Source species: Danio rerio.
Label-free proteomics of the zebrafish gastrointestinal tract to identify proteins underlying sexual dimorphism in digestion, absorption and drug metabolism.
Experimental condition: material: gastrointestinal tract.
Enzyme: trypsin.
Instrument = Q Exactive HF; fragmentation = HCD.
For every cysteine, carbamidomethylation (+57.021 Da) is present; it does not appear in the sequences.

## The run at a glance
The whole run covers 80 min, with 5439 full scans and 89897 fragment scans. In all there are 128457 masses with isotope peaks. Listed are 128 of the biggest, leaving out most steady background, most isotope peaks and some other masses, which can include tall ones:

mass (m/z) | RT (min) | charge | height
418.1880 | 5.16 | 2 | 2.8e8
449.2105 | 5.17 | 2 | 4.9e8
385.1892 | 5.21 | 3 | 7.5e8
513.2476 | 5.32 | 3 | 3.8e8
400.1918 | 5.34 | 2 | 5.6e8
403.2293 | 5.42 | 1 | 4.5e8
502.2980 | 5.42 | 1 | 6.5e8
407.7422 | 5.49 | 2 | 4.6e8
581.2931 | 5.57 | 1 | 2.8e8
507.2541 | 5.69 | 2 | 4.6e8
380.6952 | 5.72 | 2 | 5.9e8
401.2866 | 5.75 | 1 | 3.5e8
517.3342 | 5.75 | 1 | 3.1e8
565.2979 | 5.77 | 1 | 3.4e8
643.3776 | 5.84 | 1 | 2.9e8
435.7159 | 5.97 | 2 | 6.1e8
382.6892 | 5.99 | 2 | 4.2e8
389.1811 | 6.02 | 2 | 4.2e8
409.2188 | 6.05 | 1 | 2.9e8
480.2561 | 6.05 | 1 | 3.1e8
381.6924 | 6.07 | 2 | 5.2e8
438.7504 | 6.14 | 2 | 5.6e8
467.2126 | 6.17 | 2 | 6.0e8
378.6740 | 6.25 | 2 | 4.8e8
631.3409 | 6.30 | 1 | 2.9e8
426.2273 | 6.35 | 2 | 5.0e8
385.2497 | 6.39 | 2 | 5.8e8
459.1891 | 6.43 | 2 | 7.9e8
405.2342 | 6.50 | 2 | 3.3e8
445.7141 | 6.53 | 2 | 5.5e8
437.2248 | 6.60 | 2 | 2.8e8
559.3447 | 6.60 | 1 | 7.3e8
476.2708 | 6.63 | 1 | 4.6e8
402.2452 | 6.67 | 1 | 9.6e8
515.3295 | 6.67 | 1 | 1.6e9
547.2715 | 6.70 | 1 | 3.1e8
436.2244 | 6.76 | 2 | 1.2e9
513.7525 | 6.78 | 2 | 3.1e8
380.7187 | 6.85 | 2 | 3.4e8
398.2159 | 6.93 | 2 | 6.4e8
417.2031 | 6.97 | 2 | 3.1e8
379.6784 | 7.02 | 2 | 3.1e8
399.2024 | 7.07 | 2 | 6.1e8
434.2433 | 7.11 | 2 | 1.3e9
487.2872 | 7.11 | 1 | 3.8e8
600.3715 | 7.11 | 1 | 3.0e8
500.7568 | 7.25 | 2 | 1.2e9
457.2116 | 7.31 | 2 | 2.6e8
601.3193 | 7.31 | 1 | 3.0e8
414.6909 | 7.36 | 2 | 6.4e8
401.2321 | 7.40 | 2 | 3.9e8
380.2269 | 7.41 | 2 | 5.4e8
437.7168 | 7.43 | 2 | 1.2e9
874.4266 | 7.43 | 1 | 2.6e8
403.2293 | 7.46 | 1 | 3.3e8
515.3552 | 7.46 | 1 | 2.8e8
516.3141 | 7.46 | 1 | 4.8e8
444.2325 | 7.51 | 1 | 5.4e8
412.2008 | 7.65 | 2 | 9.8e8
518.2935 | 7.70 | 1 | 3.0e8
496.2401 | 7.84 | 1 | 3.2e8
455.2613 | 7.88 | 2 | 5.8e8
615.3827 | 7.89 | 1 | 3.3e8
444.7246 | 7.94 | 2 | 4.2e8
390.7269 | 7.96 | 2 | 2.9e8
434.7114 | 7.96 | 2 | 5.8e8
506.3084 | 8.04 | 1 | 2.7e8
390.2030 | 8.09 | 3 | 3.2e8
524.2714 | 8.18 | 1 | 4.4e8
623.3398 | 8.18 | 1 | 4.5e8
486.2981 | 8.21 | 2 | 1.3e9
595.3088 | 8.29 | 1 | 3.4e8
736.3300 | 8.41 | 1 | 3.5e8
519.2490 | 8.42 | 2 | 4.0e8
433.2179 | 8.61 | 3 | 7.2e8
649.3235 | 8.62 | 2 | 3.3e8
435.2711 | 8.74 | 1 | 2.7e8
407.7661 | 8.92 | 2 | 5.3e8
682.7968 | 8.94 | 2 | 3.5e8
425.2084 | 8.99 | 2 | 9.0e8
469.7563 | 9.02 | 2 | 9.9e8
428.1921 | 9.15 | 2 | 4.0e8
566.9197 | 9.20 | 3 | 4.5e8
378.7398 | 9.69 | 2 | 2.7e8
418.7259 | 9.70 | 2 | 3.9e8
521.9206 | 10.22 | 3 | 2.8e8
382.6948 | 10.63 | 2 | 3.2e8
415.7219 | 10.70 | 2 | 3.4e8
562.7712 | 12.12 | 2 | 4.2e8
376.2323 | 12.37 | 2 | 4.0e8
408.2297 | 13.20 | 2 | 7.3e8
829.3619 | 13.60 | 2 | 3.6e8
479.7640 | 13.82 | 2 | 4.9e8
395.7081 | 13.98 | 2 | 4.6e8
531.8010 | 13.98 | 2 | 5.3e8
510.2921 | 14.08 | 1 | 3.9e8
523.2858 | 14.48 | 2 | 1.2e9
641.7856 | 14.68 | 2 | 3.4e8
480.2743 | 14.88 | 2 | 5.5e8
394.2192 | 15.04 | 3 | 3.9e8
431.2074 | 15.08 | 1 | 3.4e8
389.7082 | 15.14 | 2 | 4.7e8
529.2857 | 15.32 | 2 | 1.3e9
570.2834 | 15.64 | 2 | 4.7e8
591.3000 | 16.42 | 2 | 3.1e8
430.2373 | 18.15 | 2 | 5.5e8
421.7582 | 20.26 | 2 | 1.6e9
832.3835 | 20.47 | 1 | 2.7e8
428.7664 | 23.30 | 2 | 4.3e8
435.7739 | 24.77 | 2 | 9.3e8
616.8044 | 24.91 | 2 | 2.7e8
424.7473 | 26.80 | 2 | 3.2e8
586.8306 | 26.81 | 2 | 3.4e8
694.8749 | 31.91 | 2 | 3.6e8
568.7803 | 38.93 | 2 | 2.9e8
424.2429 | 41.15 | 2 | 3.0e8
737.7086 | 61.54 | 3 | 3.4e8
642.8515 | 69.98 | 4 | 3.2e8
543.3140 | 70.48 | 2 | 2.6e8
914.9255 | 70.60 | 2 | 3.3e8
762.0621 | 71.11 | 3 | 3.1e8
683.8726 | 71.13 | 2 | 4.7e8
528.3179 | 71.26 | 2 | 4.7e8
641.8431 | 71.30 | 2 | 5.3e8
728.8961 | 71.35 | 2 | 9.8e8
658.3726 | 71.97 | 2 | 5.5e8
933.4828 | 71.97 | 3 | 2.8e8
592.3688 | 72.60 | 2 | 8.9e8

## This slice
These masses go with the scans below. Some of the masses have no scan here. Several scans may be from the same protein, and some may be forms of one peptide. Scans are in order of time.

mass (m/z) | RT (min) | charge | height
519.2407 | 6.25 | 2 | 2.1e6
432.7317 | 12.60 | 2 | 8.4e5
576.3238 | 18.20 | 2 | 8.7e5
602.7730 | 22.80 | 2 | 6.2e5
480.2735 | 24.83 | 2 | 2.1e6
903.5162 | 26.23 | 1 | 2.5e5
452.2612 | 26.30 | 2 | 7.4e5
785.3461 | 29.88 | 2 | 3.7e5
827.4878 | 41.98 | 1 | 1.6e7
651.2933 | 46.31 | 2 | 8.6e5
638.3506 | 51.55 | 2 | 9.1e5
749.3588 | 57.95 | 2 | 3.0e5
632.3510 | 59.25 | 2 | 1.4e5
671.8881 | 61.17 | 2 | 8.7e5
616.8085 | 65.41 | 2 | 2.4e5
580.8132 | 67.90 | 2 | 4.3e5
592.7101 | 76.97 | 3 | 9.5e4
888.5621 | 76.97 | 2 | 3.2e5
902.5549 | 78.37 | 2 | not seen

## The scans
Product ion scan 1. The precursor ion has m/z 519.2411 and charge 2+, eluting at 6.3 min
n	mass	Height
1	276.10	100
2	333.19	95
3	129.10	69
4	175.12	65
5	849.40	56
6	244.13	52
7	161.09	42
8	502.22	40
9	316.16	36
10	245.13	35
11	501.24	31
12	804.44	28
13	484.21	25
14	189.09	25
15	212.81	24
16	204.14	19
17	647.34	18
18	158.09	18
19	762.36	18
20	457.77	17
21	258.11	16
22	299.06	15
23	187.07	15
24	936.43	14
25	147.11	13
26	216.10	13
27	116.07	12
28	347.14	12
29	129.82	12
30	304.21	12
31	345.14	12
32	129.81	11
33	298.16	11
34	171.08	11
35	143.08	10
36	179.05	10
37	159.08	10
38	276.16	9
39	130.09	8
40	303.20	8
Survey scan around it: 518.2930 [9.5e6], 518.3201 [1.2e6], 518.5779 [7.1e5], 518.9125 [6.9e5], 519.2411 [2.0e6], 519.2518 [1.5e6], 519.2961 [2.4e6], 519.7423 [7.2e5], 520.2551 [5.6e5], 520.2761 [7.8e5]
Proposed sequence: TSSDANSVEK, probability 0.99
Protein: Exportin-1 (xpo1a, A0AC58FXK8)
Labelled peaks: 129.10 -> y1-H2O; 130.09 -> y1-NH3; 147.11 -> y1; 161.09 -> a2; 171.08 -> b2-H2O; 189.09 -> b2; 258.11 -> b3-H2O; 276.16 -> y2; 647.34 -> y6; 762.36 -> y7; 849.40 -> y8; 936.43 -> y9

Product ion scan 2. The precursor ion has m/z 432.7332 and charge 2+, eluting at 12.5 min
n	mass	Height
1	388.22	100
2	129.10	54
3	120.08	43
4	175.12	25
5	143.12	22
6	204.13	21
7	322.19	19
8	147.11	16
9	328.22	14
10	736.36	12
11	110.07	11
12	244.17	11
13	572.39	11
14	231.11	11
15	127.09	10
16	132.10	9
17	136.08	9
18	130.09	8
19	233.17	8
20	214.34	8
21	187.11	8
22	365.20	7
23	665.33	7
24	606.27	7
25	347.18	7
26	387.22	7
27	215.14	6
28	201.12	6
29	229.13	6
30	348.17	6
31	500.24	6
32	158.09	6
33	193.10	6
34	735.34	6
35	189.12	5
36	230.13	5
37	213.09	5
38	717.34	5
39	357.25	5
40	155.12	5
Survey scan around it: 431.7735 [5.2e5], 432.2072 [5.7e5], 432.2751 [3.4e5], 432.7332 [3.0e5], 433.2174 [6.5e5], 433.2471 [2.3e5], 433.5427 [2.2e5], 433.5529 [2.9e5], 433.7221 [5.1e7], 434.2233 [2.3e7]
Proposed sequence: KAIDDFR, probability 0.98
Protein: V-type proton ATPase subunit C 1-A (atp6v1c1a, Q7T385)
Labelled peaks: 120.08 -> immonium F; 158.09 -> y1-NH3; 175.12 -> y1; 322.19 -> y2; 665.33 -> y5; 736.36 -> y6

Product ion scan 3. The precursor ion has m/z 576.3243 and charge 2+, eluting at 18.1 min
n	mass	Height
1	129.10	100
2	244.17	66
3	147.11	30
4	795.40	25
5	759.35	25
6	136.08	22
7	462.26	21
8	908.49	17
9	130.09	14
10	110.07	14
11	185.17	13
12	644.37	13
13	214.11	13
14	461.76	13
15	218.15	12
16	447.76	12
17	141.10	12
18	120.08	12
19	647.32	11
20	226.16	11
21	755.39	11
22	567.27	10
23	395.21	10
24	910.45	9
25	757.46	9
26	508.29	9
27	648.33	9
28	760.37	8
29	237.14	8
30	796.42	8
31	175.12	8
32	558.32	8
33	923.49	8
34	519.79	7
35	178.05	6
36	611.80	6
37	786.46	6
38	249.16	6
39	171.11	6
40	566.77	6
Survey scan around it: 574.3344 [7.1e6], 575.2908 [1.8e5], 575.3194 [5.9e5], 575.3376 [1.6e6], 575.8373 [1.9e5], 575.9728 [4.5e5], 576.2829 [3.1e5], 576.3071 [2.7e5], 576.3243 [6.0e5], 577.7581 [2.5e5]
Proposed sequence: LGSHITGEIPK, probability 0.99
Protein: Exportin-1 (xpo1a, A0AC58FXK8)
Labelled peaks: 110.07 -> immonium H; 129.10 -> y1-H2O; 130.09 -> y1-NH3; 147.11 -> y1; 171.11 -> b2; 226.16 -> y2-H2O; 244.17 -> y2; 395.21 -> b4; 447.76 -> y8^2; 508.29 -> b5; 519.79 -> y10^2; 644.37 -> y6; 757.46 -> y7; 795.40 -> b8; 908.49 -> b9

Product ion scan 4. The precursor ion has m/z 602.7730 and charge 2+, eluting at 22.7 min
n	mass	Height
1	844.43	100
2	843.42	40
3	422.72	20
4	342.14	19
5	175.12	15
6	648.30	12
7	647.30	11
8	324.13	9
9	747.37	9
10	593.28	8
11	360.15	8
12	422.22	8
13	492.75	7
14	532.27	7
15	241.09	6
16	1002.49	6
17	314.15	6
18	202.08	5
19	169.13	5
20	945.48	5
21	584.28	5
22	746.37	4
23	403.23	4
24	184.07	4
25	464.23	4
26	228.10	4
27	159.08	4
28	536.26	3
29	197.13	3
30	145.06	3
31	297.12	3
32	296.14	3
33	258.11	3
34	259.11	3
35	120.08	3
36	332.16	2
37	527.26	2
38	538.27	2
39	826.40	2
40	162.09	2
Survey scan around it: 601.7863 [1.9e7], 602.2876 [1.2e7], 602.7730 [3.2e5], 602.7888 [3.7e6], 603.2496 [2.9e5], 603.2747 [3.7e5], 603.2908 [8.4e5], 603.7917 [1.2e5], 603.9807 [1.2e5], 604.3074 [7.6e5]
Proposed sequence: NFEEFPEHR, probability 0.90
Protein: Exportin-1 (xpo1a, A0AC58FXK8)
Labelled peaks: 120.08 -> immonium F; 175.12 -> y1; 538.27 -> y4

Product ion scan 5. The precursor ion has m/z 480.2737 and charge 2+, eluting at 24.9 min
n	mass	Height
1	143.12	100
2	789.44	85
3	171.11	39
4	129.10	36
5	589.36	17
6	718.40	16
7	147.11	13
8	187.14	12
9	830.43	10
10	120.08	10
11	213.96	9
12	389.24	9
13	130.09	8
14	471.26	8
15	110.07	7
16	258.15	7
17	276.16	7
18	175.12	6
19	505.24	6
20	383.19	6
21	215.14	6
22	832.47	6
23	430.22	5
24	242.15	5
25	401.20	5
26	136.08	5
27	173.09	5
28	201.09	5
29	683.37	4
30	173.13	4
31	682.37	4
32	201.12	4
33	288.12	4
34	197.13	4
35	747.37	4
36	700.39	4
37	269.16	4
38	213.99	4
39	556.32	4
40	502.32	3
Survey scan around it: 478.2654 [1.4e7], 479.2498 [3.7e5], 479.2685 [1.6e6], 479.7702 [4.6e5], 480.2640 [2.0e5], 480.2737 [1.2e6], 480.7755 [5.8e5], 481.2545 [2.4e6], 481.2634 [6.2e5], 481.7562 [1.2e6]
Proposed sequence: AVAESLLEK, probability 0.99
Protein: Rho guanine nucleotide exchange factor 1 isoform X1 (arhgef1, A0A8M9P7X5)
Labelled peaks: 129.10 -> y1-H2O; 130.09 -> y1-NH3; 143.12 -> a2; 147.11 -> y1; 171.11 -> b2; 173.09 -> int. AE-CO; 173.13 -> int. SL-CO; 201.09 -> int. AE; 201.12 -> int. SL; 242.15 -> b3; 258.15 -> y2-H2O; 276.16 -> y2; 288.12 -> int. AES; 389.24 -> y3; 401.20 -> int. AESL; 502.32 -> y4; 589.36 -> y5; 700.39 -> y6-H2O; 718.40 -> y6; 789.44 -> y7

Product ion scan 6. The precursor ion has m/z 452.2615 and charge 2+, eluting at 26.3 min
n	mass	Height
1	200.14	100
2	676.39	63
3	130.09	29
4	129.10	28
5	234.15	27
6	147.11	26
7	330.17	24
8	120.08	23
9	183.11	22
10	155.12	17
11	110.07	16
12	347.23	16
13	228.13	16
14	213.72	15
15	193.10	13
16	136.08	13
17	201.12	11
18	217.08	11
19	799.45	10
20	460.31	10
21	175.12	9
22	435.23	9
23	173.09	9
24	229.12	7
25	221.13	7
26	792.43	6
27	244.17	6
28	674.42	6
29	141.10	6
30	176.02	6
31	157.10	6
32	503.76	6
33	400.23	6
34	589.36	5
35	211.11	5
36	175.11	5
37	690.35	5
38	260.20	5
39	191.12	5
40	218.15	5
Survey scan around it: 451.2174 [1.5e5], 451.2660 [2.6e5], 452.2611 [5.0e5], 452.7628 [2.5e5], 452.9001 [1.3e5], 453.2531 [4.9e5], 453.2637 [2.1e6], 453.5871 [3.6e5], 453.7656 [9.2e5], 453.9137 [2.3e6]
Proposed sequence: NISEIISK, probability 0.99
Protein: V-type proton ATPase subunit C 1-A (atp6v1c1a, Q7T385)
Labelled peaks: 129.10 -> y1-H2O; 130.09 -> y1-NH3; 147.11 -> y1; 183.11 -> int. IS-H2O; 200.14 -> a2; 201.12 -> int. IS; 211.11 -> b2-NH3; 217.08 -> int. SE; 228.13 -> b2; 234.15 -> y2; 330.17 -> int. ISE; 347.23 -> y3; 460.31 -> y4; 589.36 -> y5; 676.39 -> y6

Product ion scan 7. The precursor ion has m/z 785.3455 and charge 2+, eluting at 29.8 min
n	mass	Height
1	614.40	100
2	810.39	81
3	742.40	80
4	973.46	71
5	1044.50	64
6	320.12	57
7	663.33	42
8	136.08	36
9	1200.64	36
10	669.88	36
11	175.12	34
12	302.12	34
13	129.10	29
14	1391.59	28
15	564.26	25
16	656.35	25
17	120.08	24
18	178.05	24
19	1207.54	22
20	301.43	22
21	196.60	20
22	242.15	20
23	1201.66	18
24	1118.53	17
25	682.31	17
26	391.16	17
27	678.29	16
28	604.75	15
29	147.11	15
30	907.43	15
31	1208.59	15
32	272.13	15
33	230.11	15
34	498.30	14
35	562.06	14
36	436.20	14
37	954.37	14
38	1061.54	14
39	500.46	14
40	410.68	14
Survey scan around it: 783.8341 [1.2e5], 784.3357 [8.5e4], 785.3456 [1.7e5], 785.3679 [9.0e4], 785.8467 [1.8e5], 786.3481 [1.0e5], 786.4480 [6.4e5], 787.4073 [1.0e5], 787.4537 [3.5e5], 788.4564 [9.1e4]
Proposed sequence: unassigned

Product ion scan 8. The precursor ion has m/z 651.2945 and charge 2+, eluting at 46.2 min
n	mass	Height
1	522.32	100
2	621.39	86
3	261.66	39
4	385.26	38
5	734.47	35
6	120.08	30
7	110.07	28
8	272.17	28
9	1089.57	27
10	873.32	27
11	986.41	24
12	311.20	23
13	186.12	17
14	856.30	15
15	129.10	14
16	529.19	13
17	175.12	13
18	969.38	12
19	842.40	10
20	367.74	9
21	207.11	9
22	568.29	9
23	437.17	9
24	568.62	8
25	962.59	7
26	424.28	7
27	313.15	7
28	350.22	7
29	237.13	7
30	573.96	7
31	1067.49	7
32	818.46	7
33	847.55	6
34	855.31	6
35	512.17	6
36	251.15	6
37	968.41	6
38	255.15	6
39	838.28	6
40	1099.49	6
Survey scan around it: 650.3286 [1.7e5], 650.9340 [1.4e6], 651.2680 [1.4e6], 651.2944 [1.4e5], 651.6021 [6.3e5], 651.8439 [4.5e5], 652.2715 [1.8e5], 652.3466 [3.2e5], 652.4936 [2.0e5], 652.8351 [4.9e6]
Proposed sequence: FSGSEGEWFQK, probability 0.60
Protein: Rho guanine nucleotide exchange factor 1 isoform X1 (arhgef1, A0A8M9P7X5), if the peptide is right
Labelled peaks: 120.08 -> immonium F; 129.10 -> y1-H2O; 207.11 -> a2; 1067.49 -> y9

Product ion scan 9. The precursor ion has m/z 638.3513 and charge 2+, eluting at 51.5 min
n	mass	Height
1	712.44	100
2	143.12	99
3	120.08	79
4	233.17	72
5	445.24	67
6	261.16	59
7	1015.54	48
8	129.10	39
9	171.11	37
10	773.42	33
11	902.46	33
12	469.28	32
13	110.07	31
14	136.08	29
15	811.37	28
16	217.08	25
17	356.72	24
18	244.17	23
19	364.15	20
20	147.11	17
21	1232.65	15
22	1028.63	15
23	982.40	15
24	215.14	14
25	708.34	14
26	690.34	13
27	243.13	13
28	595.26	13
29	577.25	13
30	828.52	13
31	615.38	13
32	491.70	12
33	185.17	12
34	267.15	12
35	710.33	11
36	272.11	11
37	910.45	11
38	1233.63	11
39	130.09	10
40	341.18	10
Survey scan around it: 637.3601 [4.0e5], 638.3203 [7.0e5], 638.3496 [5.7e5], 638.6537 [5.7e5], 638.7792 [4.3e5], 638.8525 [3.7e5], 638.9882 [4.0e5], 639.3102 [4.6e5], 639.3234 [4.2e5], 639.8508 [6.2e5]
Proposed sequence: LFLETNLPSGGK, probability 0.99
Protein: Nucleolar protein 56 (nop56, Q6DRE5)
Labelled peaks: 120.08 -> immonium F; 129.10 -> y1-H2O; 130.09 -> y1-NH3; 147.11 -> y1; 233.17 -> a2; 261.16 -> b2; 445.24 -> y5; 773.42 -> y8; 902.46 -> y9; 1015.54 -> b9

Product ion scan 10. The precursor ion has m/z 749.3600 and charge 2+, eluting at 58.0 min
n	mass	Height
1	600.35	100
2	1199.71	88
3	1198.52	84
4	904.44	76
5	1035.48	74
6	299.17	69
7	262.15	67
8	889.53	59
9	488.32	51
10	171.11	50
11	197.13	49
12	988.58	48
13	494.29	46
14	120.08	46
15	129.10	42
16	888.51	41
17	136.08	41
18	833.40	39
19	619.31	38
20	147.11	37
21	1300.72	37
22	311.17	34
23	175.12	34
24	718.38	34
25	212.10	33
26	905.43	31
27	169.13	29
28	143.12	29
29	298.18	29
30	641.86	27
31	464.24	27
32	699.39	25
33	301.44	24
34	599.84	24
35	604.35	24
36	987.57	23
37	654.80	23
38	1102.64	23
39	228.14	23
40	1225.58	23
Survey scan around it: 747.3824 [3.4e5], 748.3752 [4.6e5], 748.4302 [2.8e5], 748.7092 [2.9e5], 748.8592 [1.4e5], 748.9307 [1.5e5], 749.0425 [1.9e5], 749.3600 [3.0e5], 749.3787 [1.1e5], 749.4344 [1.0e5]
Proposed sequence: VAQYMADVLEDSR isolated at M+1, probability 0.99
Protein: V-type proton ATPase subunit C 1-A (atp6v1c1a, Q7T385)
Labelled peaks: 136.08 -> immonium Y; 143.12 -> a2; 171.11 -> b2; 175.12 -> y1; 262.15 -> y2; 299.17 -> b3; 619.31 -> y5; 654.80 -> y11-H2O^2; 718.38 -> y6; 833.40 -> y7; 904.44 -> y8; 1035.48 -> y9

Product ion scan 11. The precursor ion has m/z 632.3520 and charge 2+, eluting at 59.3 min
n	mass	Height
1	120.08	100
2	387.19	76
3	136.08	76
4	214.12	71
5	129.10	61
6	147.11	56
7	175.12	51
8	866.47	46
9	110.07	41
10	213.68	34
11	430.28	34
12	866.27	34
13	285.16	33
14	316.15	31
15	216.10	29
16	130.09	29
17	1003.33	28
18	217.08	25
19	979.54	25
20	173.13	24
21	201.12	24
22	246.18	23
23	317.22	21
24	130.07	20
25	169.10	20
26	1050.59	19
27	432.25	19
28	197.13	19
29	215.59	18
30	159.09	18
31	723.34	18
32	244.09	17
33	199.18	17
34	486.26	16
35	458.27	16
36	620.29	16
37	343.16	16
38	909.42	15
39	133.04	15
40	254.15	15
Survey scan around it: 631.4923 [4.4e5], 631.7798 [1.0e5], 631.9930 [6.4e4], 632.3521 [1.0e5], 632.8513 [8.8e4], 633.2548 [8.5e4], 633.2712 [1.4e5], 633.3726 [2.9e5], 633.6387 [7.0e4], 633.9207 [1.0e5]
Proposed sequence: VNALNYSEILK, probability 0.90
Protein: Engulfment and cell motility protein 3 isoform X1 (elmo3, A0A8M6Z4G1)
Labelled peaks: 129.10 -> y1-H2O; 130.09 -> y1-NH3; 136.08 -> immonium Y; 147.11 -> y1; 214.12 -> b2; 285.16 -> b3; 866.47 -> y7; 979.54 -> y8; 1050.59 -> y9

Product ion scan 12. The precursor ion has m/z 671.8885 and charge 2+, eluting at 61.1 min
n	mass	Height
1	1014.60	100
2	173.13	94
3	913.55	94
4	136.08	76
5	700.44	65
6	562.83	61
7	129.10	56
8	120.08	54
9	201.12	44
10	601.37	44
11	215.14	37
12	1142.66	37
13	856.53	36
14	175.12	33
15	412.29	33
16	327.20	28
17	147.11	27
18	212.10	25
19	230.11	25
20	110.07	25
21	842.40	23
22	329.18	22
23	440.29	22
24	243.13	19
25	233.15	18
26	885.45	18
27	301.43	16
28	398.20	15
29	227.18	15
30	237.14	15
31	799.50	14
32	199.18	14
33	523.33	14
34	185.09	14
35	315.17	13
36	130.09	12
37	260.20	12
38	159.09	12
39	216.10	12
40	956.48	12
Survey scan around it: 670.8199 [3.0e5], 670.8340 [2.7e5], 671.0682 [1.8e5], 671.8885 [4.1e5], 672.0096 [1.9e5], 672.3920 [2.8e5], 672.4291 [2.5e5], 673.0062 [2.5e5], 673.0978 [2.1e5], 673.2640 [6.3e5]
Proposed sequence: SIQTGGVVAEIIR, probability 0.99
Protein: Nucleolar protein 56 (nop56, Q6DRE5)
Labelled peaks: 173.13 -> a2; 175.12 -> y1; 199.18 -> int. II-CO; 201.12 -> b2; 212.10 -> int. QT-H2O; 215.14 -> int. EI-CO; 216.10 -> int. TGG; 227.18 -> int. II; 230.11 -> int. QT; 243.13 -> int. EI; 315.17 -> int. TGGV; 327.20 -> int. GVVA; 329.18 -> b3; 562.83 -> y11-H2O^2; 601.37 -> y5; 700.44 -> y6; 799.50 -> y7; 856.53 -> y8; 913.55 -> y9; 1014.60 -> y10; 1142.66 -> y11

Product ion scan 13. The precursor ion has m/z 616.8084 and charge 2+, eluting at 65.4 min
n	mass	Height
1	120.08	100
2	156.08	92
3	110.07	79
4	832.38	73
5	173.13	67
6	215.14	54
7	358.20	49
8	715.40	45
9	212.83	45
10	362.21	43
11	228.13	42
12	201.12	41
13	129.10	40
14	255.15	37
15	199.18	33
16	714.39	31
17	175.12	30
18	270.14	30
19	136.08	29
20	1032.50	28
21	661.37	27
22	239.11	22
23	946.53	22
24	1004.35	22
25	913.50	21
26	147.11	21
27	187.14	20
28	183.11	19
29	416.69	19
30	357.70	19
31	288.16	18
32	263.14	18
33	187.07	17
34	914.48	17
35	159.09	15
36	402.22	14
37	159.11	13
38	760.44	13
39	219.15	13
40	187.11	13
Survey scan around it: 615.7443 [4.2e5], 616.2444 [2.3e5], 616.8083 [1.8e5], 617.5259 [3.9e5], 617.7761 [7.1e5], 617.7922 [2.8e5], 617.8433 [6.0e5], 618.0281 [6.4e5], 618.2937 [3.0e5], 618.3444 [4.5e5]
Proposed sequence: SLSLPDCWVR, probability 0.65
Protein: Cyclosome subunit 8 (cdc23, Q7ZVH3), if the peptide is right
Labelled peaks: 159.09 -> immonium W; 173.13 -> a2; 175.12 -> y1; 183.11 -> b2-H2O; 201.12 -> b2; 270.14 -> b3-H2O; 288.16 -> b3; 416.69 -> y6^2; 832.38 -> y6; 1032.50 -> y8

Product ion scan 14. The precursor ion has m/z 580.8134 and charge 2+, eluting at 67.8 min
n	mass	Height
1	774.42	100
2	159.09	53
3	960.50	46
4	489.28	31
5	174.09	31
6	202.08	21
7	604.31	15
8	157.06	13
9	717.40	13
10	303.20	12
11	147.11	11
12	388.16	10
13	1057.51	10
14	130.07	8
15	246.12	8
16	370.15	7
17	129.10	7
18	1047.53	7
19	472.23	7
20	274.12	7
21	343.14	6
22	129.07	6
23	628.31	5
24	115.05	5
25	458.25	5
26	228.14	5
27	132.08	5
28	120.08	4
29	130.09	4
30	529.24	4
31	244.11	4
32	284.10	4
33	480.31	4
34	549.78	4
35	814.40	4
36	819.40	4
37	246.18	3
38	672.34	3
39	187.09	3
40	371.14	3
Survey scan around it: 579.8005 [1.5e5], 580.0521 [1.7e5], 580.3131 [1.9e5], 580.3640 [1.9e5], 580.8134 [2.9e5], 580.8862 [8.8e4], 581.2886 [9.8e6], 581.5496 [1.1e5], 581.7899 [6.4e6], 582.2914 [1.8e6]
Proposed sequence: LNLFYQSFK isolated at M+1, probability 0.75
Protein: Uncharacterized protein isoform X1 (zgc:172051, A0AC58I830), if the peptide is right
Labelled peaks: 120.08 -> immonium F; 129.10 -> y1-H2O; 130.09 -> y1-NH3; 147.11 -> y1; 228.14 -> b2; 672.34 -> y5; 819.40 -> y6

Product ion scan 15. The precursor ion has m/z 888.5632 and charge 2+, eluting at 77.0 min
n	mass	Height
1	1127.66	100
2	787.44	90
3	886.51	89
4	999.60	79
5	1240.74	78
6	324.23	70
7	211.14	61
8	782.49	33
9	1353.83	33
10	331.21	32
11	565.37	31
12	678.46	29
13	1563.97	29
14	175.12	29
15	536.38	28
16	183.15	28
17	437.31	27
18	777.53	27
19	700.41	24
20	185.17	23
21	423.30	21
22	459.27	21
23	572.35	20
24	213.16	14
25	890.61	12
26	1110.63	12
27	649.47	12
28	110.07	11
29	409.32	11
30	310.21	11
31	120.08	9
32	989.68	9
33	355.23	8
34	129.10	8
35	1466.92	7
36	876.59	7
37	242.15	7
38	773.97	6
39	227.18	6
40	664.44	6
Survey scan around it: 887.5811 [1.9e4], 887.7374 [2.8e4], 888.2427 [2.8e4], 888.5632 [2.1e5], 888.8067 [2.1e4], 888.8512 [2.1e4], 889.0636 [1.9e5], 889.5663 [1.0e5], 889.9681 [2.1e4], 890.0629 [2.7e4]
Proposed sequence: VIPLLLQLVSQIQGVR, probability 0.99
Protein: BOS complex subunit NOMO1 (nomo, X1WEJ6)
Labelled peaks: 175.12 -> y1; 183.15 -> int. IP-CO; 185.17 -> a2; 211.14 -> int. IP; 213.16 -> b2; 227.18 -> int. LL; 242.15 -> int. LQ; 310.21 -> b3; 324.23 -> int. IPL; 331.21 -> y3; 355.23 -> int. LLQ; 423.30 -> b4; 437.31 -> int. IPLL; 459.27 -> y4; 536.38 -> b5; 565.37 -> int. PLLLQ; 572.35 -> y5; 649.47 -> b6; 678.46 -> int. PLLLQL; 700.41 -> y6; 773.97 -> y14-NH3^2; 777.53 -> b7; 782.49 -> y14^2; 787.44 -> y7; 886.51 -> y8; 890.61 -> b8; 989.68 -> b9; 999.60 -> y9; 1110.63 -> y10-NH3; 1127.66 -> y10; 1240.74 -> y11; 1353.83 -> y12; 1466.92 -> y13; 1563.97 -> y14

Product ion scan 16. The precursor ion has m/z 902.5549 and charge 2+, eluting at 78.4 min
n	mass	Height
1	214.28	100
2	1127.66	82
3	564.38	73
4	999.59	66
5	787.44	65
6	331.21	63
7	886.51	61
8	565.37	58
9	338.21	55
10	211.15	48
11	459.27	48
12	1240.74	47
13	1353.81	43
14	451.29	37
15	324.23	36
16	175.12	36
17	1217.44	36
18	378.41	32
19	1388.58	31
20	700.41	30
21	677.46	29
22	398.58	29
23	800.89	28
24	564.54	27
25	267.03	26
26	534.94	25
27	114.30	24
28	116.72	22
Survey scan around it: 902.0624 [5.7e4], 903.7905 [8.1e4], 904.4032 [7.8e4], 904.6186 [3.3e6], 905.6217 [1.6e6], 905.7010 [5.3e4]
Relative to scan 15, this peptide measures about 27.98 Da heavier. Shared peaks include scan 15's y3, y4, y6, y7, y8, y9, y10 and y11. Moved by the same mass: that scan's b4 to 451.29, b5 to 564.38, b6 to 677.46.
Proposed sequence: [+27.9949]-VIPLLLQLVSQIQGVR, probability 0.90
Protein: BOS complex subunit NOMO1 (nomo, X1WEJ6)
Labelled peaks: 175.12 -> y1; 211.15 -> int. IP; 324.23 -> int. IPL; 331.21 -> y3; 338.21 -> b3; 451.29 -> b4; 459.27 -> y4; 564.38 -> b5; 565.37 -> int. PLLLQ; 677.46 -> b6; 700.41 -> y6; 787.44 -> y7; 886.51 -> y8; 999.59 -> y9; 1127.66 -> y10; 1240.74 -> y11

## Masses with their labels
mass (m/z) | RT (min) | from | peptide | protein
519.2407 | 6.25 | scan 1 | TSSDANSVEK | xpo1a
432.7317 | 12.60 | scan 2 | KAIDDFR | atp6v1c1a
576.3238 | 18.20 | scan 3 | LGSHITGEIPK | xpo1a
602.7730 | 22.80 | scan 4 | NFEEFPEHR | xpo1a
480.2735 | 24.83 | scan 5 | AVAESLLEK | arhgef1
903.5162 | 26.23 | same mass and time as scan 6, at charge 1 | NISEIISK | atp6v1c1a
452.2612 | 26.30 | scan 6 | NISEIISK | atp6v1c1a
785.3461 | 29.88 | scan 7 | unknown | -
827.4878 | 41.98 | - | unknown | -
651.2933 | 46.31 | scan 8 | FSGSEGEWFQK (uncertain) | arhgef1, if the peptide is right
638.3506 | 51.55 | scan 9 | LFLETNLPSGGK | nop56
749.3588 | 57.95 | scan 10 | VAQYMADVLEDSR isolated at M+1 | atp6v1c1a
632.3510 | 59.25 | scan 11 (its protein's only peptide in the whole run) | VNALNYSEILK | elmo3 (rests on one peptide)
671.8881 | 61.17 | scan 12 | SIQTGGVVAEIIR | nop56
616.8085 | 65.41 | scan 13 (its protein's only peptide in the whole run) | SLSLPDCWVR (uncertain) | cdc23, if the peptide is right (rests on one peptide)
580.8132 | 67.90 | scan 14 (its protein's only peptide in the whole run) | LNLFYQSFK isolated at M+1 (uncertain) | Uncharacterized protein isoform X1 (A0AC58I830), if the peptide is right (rests on one peptide)
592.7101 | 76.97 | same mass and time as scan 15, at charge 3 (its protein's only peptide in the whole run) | VIPLLLQLVSQIQGVR | nomo (rests on one peptide)
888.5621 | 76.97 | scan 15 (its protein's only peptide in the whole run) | VIPLLLQLVSQIQGVR | nomo (rests on one peptide)
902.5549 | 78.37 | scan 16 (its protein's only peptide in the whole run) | [+27.9949]-VIPLLLQLVSQIQGVR | nomo (rests on one peptide)

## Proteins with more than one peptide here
- Scans 1, 3 and 4: 3 peptides of Exportin-1 (xpo1a, A0AC58FXK8). These scans cover residues 113-122, 811-821 and 837-845 of its 1071 residues.
- Scans 2, 6 and 10: 3 peptides of V-type proton ATPase subunit C 1-A (atp6v1c1a, Q7T385). These scans cover residues 72-84, 120-127 and 232-238 of its 383 residues.
- Scans 9 and 12: 2 peptides of Nucleolar protein 56 (nop56, Q6DRE5). These scans cover residues 78-89 and 112-124 of its 548 residues.